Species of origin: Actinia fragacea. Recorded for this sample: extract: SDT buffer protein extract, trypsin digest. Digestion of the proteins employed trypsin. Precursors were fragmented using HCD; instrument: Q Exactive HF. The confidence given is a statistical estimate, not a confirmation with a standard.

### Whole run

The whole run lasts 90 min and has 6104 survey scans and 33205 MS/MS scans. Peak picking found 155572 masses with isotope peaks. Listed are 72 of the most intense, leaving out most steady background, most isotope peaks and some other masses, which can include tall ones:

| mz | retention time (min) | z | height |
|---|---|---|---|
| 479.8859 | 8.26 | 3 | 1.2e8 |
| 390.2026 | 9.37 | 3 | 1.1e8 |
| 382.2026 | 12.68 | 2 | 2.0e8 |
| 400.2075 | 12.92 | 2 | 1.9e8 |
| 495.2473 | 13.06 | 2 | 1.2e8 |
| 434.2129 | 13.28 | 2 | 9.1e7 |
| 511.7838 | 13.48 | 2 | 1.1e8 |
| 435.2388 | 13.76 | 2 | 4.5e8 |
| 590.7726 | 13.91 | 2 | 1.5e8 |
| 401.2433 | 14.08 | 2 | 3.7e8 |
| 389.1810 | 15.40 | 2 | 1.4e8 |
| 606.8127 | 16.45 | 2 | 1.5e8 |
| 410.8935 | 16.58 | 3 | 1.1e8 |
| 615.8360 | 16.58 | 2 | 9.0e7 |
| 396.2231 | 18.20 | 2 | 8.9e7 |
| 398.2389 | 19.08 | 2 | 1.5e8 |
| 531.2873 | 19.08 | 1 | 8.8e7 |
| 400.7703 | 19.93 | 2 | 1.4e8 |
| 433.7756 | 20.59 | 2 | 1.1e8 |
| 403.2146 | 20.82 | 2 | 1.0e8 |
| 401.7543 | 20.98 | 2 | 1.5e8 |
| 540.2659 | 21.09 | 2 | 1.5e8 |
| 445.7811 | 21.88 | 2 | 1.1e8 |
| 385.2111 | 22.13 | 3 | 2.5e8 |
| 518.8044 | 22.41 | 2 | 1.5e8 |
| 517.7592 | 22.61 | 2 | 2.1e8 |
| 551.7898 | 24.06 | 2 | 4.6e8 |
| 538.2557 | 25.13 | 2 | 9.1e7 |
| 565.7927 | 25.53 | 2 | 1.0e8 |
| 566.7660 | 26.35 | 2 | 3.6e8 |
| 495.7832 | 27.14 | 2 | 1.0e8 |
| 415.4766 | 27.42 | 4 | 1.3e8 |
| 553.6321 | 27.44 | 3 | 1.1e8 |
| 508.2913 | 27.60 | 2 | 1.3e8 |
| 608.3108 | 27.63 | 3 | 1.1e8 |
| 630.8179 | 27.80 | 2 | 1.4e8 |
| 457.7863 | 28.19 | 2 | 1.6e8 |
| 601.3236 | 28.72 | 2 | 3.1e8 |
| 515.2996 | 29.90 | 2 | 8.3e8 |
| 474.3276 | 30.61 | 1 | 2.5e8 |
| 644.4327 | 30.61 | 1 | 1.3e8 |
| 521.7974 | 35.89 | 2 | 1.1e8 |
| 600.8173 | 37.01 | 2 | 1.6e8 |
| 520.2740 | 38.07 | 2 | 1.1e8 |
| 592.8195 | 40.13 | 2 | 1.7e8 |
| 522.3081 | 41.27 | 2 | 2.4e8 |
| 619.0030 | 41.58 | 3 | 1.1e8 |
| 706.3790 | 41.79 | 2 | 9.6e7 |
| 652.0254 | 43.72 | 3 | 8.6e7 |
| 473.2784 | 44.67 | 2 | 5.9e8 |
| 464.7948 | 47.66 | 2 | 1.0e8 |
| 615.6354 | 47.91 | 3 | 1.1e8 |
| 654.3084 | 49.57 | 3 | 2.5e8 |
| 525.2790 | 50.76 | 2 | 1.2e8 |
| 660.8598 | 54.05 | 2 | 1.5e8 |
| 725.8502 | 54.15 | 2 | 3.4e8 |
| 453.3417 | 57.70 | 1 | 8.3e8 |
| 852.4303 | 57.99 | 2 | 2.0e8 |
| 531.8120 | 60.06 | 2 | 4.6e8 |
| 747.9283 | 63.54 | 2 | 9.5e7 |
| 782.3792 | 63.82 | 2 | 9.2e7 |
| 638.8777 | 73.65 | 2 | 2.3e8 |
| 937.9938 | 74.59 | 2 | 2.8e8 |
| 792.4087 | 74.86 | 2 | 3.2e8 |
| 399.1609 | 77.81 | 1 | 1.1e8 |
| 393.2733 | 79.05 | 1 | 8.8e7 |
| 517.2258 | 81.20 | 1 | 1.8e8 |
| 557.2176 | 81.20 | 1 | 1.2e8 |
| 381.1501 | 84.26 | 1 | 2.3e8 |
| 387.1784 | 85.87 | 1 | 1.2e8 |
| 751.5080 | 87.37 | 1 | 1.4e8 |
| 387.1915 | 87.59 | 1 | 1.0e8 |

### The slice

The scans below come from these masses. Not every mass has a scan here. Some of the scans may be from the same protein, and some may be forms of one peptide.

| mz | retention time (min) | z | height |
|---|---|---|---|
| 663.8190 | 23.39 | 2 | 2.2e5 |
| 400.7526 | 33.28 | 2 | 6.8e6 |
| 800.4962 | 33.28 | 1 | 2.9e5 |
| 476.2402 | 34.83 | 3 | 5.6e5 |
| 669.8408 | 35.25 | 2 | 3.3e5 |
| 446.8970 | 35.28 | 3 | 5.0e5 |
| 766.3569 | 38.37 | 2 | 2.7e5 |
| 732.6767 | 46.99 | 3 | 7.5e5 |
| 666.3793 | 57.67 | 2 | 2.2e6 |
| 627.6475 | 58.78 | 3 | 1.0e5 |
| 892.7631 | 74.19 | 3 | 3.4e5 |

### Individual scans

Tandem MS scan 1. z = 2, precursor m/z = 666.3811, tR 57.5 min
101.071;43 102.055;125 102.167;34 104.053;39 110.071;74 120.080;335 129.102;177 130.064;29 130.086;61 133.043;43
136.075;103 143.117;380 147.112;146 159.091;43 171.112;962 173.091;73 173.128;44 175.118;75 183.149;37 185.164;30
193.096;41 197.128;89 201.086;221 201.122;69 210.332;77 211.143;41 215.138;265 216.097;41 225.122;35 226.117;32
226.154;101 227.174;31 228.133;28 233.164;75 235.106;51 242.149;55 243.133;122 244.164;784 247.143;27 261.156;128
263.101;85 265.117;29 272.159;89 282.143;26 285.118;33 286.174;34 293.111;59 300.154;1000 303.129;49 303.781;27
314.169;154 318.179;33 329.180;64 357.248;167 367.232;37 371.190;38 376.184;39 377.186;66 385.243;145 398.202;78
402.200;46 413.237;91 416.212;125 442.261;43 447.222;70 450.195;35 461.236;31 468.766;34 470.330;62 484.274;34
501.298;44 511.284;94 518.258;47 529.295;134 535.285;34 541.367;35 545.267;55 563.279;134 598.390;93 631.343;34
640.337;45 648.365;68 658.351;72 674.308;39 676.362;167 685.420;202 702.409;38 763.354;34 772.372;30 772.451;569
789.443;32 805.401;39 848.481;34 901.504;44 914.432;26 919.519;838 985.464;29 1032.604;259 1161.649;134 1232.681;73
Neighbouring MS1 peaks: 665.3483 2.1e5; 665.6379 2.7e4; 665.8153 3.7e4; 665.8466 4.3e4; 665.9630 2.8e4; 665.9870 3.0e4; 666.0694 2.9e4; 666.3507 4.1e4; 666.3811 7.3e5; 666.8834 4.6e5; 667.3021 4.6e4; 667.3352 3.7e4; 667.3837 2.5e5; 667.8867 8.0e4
Interpretation: VAEIFSSGALLPK 0.99
Source protein: Heterogeneous nuclear ribonucleoprotein R-like (LOC116302305, A0A6P8IKW7, Actinia tenebrosa)
Peaks accounted for: 300.15 -> b3; 171.11 -> b2; 919.52 -> y9; 244.16 -> y2; 772.45 -> y8; 143.12 -> a2; 120.08 -> Imm-F; 215.14 -> int(EI-CO); 1032.60 -> y10; 201.09 -> int(AE); 685.42 -> y7; 129.10 -> y1-H2O; 357.25 -> y3; 314.17 -> int(AEI); 147.11 -> y1; 385.24 -> a4; 1161.65 -> y11; 261.16 -> int(IF); 102.06 -> Imm-E; 243.13 -> int(EI); 226.15 -> y2-H2O; 598.39 -> y6; 413.24 -> b4; 272.16 -> a3; 233.16 -> int(IF-CO); 1232.68 -> y12; 173.09 -> int(AE-CO); 329.18 -> int(SGAL); 470.33 -> y4; 130.09 -> y1-NH3; 242.15 -> int(GAL); 235.11 -> int(FS); 303.13 -> int(SSGA); 901.50 -> y9-H2O; 216.10 -> int(SGA); 211.14 -> int(LP); 183.15 -> int(LP-CO); 225.12 -> int(EI-H2O); 541.37 -> y5; 461.24 -> int(AEIF); 227.17 -> int(LL); 282.14 -> b3-H2O

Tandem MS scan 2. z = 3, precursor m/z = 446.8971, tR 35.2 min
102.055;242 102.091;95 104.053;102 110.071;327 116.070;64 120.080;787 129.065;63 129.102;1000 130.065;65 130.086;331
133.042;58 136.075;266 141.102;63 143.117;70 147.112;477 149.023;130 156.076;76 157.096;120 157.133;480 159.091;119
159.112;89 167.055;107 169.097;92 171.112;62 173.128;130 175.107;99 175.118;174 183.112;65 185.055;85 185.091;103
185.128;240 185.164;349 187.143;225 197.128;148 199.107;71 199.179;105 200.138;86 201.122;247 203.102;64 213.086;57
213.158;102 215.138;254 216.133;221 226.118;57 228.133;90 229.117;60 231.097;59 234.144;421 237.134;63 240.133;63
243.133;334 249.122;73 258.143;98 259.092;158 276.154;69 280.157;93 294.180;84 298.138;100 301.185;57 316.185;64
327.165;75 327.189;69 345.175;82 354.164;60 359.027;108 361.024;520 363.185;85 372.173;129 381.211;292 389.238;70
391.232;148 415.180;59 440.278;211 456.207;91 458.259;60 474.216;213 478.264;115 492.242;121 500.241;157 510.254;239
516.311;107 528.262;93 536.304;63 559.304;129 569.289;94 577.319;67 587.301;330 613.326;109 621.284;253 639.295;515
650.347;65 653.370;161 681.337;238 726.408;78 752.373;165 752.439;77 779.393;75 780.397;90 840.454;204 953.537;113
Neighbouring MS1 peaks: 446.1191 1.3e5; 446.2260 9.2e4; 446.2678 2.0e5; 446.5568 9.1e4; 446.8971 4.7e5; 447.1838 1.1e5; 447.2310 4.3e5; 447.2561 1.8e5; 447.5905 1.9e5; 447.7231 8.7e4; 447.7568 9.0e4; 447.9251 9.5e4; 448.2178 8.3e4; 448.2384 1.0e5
Interpretation: SKEEILEEFSK 0.99
Source protein: Heterogeneous nuclear ribonucleoprotein R-like (LOC116302305, A0A6P8IKW7, Actinia tenebrosa)
Peaks accounted for: 129.10 -> y1-H2O; 120.08 -> Imm-F; 639.30 -> y5; 147.11 -> y1; 234.14 -> y2; 130.09 -> y1-NH3; 587.30 -> b5; 381.21 -> y3; 621.28 -> y5-H2O; 102.06 -> Imm-E; 510.25 -> y4; 216.13 -> b2; 474.22 -> b4; 752.37 -> y6; 372.17 -> int(EEI); 559.30 -> a5; 492.24 -> y4-H2O; 569.29 -> b5-H2O; 456.21 -> b4-H2O; 345.18 -> b3; 327.17 -> b3-H2O; 199.11 -> b2-NH3; 354.16 -> int(EEI-H2O)

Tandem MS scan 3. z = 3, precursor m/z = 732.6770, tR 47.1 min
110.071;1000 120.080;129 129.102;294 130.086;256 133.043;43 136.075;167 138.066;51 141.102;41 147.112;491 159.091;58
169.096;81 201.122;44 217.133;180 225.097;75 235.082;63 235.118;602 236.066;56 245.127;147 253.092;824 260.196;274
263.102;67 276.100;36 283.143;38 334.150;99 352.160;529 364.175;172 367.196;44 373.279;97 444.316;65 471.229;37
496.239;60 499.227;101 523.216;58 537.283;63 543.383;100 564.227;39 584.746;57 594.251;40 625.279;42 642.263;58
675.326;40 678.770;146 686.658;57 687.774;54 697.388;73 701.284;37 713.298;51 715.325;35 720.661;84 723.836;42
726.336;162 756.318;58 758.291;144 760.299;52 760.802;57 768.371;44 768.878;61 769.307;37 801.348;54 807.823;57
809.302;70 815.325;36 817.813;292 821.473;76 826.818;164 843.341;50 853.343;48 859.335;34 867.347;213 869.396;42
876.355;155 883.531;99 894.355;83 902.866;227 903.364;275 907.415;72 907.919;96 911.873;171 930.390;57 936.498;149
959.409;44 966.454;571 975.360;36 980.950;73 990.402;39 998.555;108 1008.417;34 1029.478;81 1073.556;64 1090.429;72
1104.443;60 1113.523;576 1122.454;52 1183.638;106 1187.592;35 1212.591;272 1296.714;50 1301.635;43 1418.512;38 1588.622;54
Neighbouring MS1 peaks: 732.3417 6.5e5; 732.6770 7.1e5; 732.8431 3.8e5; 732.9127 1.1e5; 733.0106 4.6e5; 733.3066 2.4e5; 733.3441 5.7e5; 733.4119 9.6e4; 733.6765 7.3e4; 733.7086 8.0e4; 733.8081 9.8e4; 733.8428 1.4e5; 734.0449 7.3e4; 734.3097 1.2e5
Interpretation: HPFYDAYNNHDYDVALIK picked at isotope +1 0.99
Source protein: Prostasin-like (LOC116298650, A0A6P8I3B1, Actinia tenebrosa)
Peaks accounted for: 110.07 -> Imm-H; 253.09 -> int(HD); 235.12 -> b2; 147.11 -> y1; 129.10 -> y1-H2O; 817.81 -> b13-H2O^2; 903.36 -> b15-NH3^2; 260.20 -> y2; 130.09 -> y1-NH3; 902.87 -> b15-H2O^2; 867.35 -> b14-H2O^2; 217.13 -> int(PF-CO); 364.18 -> b3-H2O; 911.87 -> b15^2; 136.08 -> Imm-Y; 826.82 -> b13^2; 726.34 -> precursor-H2O^3; 876.36 -> b14^2; 936.50 -> y8; 245.13 -> int(PF); 678.77 -> b11-H2O^2; 120.08 -> Imm-F; 543.38 -> y5; 373.28 -> y3; 907.92 -> y15^2 M+1; 1029.48 -> y17^2; 821.47 -> y7; 225.10 -> int(HD-CO); 980.95 -> y16^2; 907.42 -> y15^2; 444.32 -> y4; 1073.56 -> y9; 537.28 -> y9^2; 768.88 -> y13^2 M+1; 1104.44 -> b9-H2O; 523.22 -> int(PFYD); 642.26 -> b5-H2O; 686.66 -> y17^3; 760.80 -> b12-H2O^2 M+1; 687.77 -> b11^2; 760.30 -> b12-H2O^2; 1122.45 -> b9; 713.30 -> b6-H2O; 959.41 -> b16-H2O^2; 768.37 -> y13^2; 1301.64 -> y11; 594.25 -> int(PFYDA); 990.40 -> b8-H2O; 769.31 -> b12^2; 1187.59 -> y10; 1008.42 -> b8

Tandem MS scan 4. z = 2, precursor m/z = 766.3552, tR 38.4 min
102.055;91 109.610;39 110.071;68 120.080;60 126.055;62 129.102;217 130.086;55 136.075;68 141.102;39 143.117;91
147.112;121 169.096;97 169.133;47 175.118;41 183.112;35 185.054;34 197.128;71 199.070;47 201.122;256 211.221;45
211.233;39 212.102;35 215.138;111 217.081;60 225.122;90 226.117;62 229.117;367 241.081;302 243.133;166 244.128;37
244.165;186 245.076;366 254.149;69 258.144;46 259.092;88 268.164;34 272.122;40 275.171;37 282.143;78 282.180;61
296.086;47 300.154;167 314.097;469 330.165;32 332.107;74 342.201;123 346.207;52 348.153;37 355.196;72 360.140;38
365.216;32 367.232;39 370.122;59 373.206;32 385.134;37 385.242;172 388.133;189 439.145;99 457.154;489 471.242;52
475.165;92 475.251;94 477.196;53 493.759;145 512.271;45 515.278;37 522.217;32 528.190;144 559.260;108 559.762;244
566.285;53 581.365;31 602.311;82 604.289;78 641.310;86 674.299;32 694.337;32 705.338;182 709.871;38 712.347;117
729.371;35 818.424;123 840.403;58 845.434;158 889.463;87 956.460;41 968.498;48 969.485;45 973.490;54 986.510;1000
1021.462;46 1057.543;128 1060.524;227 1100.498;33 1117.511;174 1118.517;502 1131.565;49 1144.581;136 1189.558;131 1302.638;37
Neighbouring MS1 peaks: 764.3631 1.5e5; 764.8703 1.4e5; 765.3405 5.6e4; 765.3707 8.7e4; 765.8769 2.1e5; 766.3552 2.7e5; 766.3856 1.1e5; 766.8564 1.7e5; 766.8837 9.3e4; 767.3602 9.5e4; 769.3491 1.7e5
Interpretation: [Acetyl]-TDESAPALTEEAQK 0.99
Source protein: Heterogeneous nuclear ribonucleoprotein R-like (LOC116302305, A0A6P8IKW7, Actinia tenebrosa)
Peaks accounted for: 986.51 -> y9; 457.15 -> b4-H2O; 314.10 -> int(DES-H2O); 241.08 -> b2-H2O; 129.10 -> y1-H2O; 388.13 -> b3; 705.34 -> y6; 493.76 -> y9^2; 528.19 -> b5-H2O; 1144.58 -> y11; 1057.54 -> y10; 818.42 -> y7; 147.11 -> y1; 475.25 -> y4; 475.17 -> b4; 102.06 -> Imm-E; 259.09 -> b2; 889.46 -> y8; 641.31 -> int(PALTEE); 604.29 -> y5; 332.11 -> int(DES); 282.18 -> int(PAL); 370.12 -> b3-H2O; 130.09 -> y1-NH3; 346.21 -> y3; 968.50 -> y9-H2O; 258.14 -> y2-NH3; 512.27 -> int(PALTE); 969.49 -> y9-NH3; 360.14 -> a3; 275.17 -> y2

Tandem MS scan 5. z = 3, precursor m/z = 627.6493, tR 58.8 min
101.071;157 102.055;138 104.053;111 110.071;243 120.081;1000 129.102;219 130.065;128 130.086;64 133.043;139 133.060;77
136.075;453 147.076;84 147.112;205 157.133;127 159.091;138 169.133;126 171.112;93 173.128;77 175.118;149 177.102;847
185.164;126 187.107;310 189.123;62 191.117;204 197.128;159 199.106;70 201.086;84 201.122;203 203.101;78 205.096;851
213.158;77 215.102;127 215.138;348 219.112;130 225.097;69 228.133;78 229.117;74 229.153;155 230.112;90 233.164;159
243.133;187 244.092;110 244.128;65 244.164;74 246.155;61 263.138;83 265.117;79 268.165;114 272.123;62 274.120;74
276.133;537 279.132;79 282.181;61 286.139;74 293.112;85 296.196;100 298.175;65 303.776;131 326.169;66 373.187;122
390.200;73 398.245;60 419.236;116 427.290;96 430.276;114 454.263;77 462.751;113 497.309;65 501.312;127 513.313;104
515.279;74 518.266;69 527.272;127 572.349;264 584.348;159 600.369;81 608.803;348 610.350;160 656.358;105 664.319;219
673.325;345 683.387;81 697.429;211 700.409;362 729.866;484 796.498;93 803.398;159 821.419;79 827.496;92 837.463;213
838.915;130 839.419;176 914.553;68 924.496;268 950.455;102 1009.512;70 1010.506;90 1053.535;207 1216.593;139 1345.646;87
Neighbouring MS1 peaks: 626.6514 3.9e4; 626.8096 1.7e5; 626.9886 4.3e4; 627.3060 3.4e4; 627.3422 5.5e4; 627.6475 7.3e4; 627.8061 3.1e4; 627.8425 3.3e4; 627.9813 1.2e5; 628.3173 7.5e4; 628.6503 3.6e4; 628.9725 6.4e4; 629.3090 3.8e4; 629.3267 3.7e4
Interpretation: GFAFLEYESHQAAALAR 0.99
Source protein: Heterogeneous nuclear ribonucleoprotein R-like (LOC116302305, A0A6P8IKW7, Actinia tenebrosa)
Peaks accounted for: 120.08 -> Imm-F; 205.10 -> b2; 177.10 -> a2; 276.13 -> b3; 729.87 -> y13^2; 136.08 -> Imm-Y; 700.41 -> y7; 215.14 -> int(LE-CO); 608.80 -> y11^2; 673.33 -> y12^2; 924.50 -> y9; 572.35 -> y6; 110.07 -> Imm-H; 664.32 -> y12-H2O^2; 837.46 -> y8; 1053.54 -> y10; 191.12 -> int(FA-CO); 243.13 -> int(LE); 839.42 -> y15^2 M+1; 803.40 -> y14^2; 101.07 -> Imm-Q; 175.12 -> y1; 1216.59 -> y11; 102.06 -> Imm-E; 838.92 -> y15^2; 219.11 -> int(FA); 527.27 -> y10^2; 501.31 -> y5; 419.24 -> y8^2; 430.28 -> y4; 462.75 -> y9^2; 1345.65 -> y12; 293.11 -> int(EY); 265.12 -> int(EY-CO); 390.20 -> int(FLE); 225.10 -> int(SH); 246.16 -> y2

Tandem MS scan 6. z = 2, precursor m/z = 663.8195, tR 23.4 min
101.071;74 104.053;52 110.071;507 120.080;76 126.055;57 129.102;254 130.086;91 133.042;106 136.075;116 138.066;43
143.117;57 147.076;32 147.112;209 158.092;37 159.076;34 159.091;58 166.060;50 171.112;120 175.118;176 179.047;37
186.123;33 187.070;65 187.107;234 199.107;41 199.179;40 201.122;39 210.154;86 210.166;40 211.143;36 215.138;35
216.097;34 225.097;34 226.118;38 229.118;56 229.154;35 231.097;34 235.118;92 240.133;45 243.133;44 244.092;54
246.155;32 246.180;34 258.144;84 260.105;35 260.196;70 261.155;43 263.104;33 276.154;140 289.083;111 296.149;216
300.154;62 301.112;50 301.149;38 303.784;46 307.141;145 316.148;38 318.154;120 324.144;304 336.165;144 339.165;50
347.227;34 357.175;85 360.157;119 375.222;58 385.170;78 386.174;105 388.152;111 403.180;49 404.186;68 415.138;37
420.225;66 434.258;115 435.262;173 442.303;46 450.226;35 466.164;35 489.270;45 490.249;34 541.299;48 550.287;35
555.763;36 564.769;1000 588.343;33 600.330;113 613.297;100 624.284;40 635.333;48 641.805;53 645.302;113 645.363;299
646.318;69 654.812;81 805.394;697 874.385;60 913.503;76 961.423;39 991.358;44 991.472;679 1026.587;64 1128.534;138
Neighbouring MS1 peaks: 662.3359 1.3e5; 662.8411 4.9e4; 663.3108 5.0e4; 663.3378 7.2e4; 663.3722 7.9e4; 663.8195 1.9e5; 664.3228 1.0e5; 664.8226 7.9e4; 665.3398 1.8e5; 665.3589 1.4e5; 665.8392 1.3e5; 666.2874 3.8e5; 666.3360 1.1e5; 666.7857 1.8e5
Interpretation: TPHWC[Carbamidomethyl]GGSVVAR 0.99
Source protein: Prostasin-like (LOC116298650, A0A6P8I3B1, Actinia tenebrosa)
Peaks accounted for: 564.77 -> y10^2; 805.39 -> y8; 991.47 -> y9; 110.07 -> Imm-H; 324.14 -> int(HW); 645.36 -> y7; 187.11 -> int(SV); 296.15 -> int(HW-CO); 175.12 -> y1; 336.17 -> b3; 1128.53 -> y10; 318.15 -> b3-H2O; 171.11 -> a2; 133.04 -> Imm-C(cam); 613.30 -> y11^2; 235.12 -> int(PH); 654.81 -> precursor-H2O^2; 159.09 -> Imm-W; 199.11 -> b2; 301.15 -> int(GGSV); 158.09 -> y1-NH3; 555.76 -> y10-H2O^2; 588.34 -> y6; 246.16 -> y2

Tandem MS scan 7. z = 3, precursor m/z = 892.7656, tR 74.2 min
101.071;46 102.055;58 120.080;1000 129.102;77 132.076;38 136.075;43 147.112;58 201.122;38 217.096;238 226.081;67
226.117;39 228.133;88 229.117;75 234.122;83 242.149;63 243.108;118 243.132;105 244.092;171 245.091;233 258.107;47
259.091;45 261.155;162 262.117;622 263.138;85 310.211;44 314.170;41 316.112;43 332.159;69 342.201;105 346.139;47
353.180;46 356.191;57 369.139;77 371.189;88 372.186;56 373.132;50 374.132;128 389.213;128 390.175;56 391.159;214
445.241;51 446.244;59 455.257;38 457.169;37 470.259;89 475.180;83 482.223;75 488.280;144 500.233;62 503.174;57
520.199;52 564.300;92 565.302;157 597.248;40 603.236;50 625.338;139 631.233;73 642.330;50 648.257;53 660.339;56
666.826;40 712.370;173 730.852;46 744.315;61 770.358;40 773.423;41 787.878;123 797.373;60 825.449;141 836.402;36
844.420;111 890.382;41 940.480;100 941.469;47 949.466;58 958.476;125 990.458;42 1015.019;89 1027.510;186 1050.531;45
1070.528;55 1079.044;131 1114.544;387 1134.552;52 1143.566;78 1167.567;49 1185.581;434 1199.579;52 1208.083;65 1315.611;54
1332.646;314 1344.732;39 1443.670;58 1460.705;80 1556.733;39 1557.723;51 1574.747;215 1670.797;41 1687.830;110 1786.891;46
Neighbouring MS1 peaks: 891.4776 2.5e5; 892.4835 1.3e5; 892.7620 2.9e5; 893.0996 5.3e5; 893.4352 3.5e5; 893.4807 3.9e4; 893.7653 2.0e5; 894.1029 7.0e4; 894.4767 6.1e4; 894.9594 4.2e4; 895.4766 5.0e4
Interpretation: FNEEGALEVLNQFASSDLSHVQNK 0.99
Source protein: Heterogeneous nuclear ribonucleoprotein R-like (LOC116302305, A0A6P8IKW7, Actinia tenebrosa)
Peaks accounted for: 120.08 -> Imm-F; 262.12 -> b2; 1185.58 -> y11; 1114.54 -> y10; 1332.65 -> y12; 245.09 -> b2-NH3; 1574.75 -> y14; 391.16 -> b3; 1027.51 -> y9; 712.37 -> y6; 244.09 -> int(NE); 261.16 -> y2; 488.28 -> y4; 825.45 -> y7; 625.34 -> y5; 1079.04 -> y20^2; 389.21 -> y3; 374.13 -> b3-NH3; 958.48 -> y17^2; 787.88 -> y14^2; 243.11 -> int(NQ); 844.42 -> y15^2; 1687.83 -> y15; 243.13 -> int(LE); 342.20 -> int(LEV); 940.48 -> y8; 1015.02 -> y18^2; 228.13 -> int(LN); 371.19 -> int(EGAL); 234.12 -> a2; 1460.71 -> y13; 1143.57 -> y21^2; 129.10 -> y1-H2O; 229.12 -> int(EV); 631.23 -> b6-NH3; 226.08 -> int(NE-H2O); 1208.08 -> y22^2; 242.15 -> int(GAL); 744.32 -> b7-NH3; 949.47 -> y17-H2O^2; 147.11 -> y1; 102.06 -> Imm-E; 1443.67 -> y13-NH3; 503.17 -> b4-NH3; 356.19 -> int(LNQ); 372.19 -> y3-NH3; 390.18 -> int(NQF); 1070.53 -> y20-NH3^2; 1315.61 -> y12-NH3; 648.26 -> b6; 520.20 -> b4; 1134.55 -> y21-H2O^2; 1557.72 -> y14-NH3; 373.13 -> int(NEE); 1167.57 -> y11-H2O; 258.11 -> int(EGA); 101.07 -> Imm-Q; 1786.89 -> y16; 730.85 -> y13^2; 1050.53 -> y19^2; 259.09 -> int(EE); 316.11 -> int(EEG); 1670.80 -> y15-NH3; 890.38 -> b8; 314.17 -> int(ALE); 666.83 -> y12^2; 1556.73 -> y14-H2O; 455.26 -> int(VLNQ); 201.12 -> int(LS)

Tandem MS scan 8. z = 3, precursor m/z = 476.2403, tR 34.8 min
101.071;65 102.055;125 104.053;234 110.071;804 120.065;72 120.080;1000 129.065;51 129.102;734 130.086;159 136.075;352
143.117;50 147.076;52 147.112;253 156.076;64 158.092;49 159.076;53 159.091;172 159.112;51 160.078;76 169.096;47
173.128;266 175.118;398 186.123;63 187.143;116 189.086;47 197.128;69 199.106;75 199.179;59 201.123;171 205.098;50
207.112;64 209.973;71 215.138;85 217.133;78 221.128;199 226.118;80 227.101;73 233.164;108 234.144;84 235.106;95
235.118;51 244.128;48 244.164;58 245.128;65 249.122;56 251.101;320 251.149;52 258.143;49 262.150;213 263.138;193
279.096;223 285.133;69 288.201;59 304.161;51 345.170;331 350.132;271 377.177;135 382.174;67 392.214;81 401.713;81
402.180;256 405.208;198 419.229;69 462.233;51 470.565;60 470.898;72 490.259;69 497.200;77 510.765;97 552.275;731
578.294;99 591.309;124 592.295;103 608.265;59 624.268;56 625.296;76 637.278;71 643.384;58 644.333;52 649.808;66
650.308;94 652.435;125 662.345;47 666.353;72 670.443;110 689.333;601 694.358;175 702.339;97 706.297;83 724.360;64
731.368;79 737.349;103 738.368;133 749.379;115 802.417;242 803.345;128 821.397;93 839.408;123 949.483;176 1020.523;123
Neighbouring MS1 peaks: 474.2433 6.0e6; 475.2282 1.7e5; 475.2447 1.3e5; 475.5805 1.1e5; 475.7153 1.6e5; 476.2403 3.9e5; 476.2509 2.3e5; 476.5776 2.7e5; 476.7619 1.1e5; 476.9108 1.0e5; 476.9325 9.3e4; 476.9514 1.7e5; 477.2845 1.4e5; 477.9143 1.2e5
Interpretation: KDYAFIHFTER 0.99
Source protein: Heterogeneous nuclear ribonucleoprotein R-like (LOC116302305, A0A6P8IKW7, Actinia tenebrosa)
Peaks accounted for: 120.08 -> Imm-F; 110.07 -> Imm-H; 552.28 -> y4; 689.33 -> y5; 175.12 -> y1; 136.08 -> Imm-Y; 345.17 -> y5^2; 251.10 -> int(DY-CO); 350.13 -> int(DYA); 802.42 -> y6; 279.10 -> int(DY); 221.13 -> int(FT-CO); 405.21 -> y3; 949.48 -> y7; 102.06 -> Imm-E; 1020.52 -> y8; 592.30 -> y9^2; 510.77 -> y8^2; 235.11 -> int(YA); 650.31 -> y10^2 M+1; 401.71 -> y6^2; 226.12 -> b2-H2O; 497.20 -> int(DYAF); 625.30 -> b5; 227.10 -> b2-NH3; 470.90 -> precursor-NH3^3 M+1; 285.13 -> int(HF); 382.17 -> int(YAF); 649.81 -> y10^2; 207.11 -> int(YA-CO); 470.57 -> precursor-NH3^3; 608.27 -> b5-NH3; 249.12 -> int(FT); 251.15 -> int(IH); 304.16 -> y2; 158.09 -> y1-NH3; 244.13 -> b2

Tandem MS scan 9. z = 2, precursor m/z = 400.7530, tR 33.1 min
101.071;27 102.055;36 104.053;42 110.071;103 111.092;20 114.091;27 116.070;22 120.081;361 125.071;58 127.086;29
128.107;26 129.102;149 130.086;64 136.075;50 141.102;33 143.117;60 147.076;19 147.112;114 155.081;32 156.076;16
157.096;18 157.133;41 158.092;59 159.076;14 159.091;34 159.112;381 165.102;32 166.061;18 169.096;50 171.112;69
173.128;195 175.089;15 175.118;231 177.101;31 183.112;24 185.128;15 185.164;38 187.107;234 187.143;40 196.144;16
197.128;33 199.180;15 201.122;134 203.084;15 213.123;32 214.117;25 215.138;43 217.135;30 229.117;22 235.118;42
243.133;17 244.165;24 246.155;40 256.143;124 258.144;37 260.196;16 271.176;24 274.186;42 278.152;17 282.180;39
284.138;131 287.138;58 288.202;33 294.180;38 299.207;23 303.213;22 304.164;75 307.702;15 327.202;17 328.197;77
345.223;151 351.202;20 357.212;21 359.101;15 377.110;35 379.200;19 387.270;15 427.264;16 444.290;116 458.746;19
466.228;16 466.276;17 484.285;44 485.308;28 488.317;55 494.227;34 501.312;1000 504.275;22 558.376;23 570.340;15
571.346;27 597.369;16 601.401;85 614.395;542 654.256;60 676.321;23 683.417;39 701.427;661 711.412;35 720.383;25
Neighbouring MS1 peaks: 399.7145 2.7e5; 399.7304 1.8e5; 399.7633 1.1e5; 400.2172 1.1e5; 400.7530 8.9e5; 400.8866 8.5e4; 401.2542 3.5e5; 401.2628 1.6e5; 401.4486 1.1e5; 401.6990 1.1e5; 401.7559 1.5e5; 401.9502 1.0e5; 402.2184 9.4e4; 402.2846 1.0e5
Interpretation: VSIGVGLR 0.99
Source protein: Heterogeneous nuclear ribonucleoprotein R-like (LOC116302305, A0A6P8IKW7, Actinia tenebrosa)
Peaks accounted for: 501.31 -> y5; 701.43 -> y7; 614.40 -> y6; 159.11 -> a2; 187.11 -> b2; 175.12 -> y1; 173.13 -> int(SI-CO); 345.22 -> y3; 129.10 -> int(GV-CO); 201.12 -> int(SI); 444.29 -> y4; 328.20 -> y3-NH3; 171.11 -> int(IG); 143.12 -> int(IG-CO); 158.09 -> y1-NH3; 169.10 -> b2-H2O; 484.29 -> y5-NH3; 683.42 -> y7-H2O; 282.18 -> b3-H2O; 258.14 -> int(SIG); 288.20 -> y2; 214.12 -> int(GVG); 183.11 -> int(SI-H2O); 271.18 -> y2-NH3; 357.21 -> b4; 157.10 -> int(GV); 327.20 -> int(IGVG); 427.26 -> y4-NH3; 597.37 -> y6-NH3; 307.70 -> y6^2

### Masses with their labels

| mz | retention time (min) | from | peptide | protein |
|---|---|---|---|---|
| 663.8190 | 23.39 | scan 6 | TPHWC[Carbamidomethyl]GGSVVAR | Prostasin-like (A0A6P8I3B1) |
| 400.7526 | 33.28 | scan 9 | VSIGVGLR | Heterogeneous nuclear ribonucleoprotein R-like (A0A6P8IKW7) |
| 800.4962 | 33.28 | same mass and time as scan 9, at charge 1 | VSIGVGLR | Heterogeneous nuclear ribonucleoprotein R-like (A0A6P8IKW7) |
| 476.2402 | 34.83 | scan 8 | KDYAFIHFTER | Heterogeneous nuclear ribonucleoprotein R-like (A0A6P8IKW7) |
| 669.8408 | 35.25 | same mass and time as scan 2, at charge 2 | SKEEILEEFSK | Heterogeneous nuclear ribonucleoprotein R-like (A0A6P8IKW7) |
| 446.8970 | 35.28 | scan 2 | SKEEILEEFSK | Heterogeneous nuclear ribonucleoprotein R-like (A0A6P8IKW7) |
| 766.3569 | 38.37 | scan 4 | [Acetyl]-TDESAPALTEEAQK | Heterogeneous nuclear ribonucleoprotein R-like (A0A6P8IKW7) |
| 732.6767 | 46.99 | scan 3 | HPFYDAYNNHDYDVALIK picked at isotope +1 | Prostasin-like (A0A6P8I3B1) |
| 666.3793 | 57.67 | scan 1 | VAEIFSSGALLPK | Heterogeneous nuclear ribonucleoprotein R-like (A0A6P8IKW7) |
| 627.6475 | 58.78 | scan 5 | GFAFLEYESHQAAALAR | Heterogeneous nuclear ribonucleoprotein R-like (A0A6P8IKW7) |
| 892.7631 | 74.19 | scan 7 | FNEEGALEVLNQFASSDLSHVQNK | Heterogeneous nuclear ribonucleoprotein R-like (A0A6P8IKW7) |

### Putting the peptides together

- Scans 1, 2, 4, 5, 7, 8 and 9: 7 peptides of Heterogeneous nuclear ribonucleoprotein R-like (LOC116302305, A0A6P8IKW7, Actinia tenebrosa). These scans cover residues 2-15, 17-24, 29-41, 54-77, 247-257, 279-295 and 364-374 of its 636 residues.
- Scans 3 and 6: 2 peptides of Prostasin-like (LOC116298650, A0A6P8I3B1, Actinia tenebrosa). These scans cover residues 176-187 and 233-250 of its 390 residues.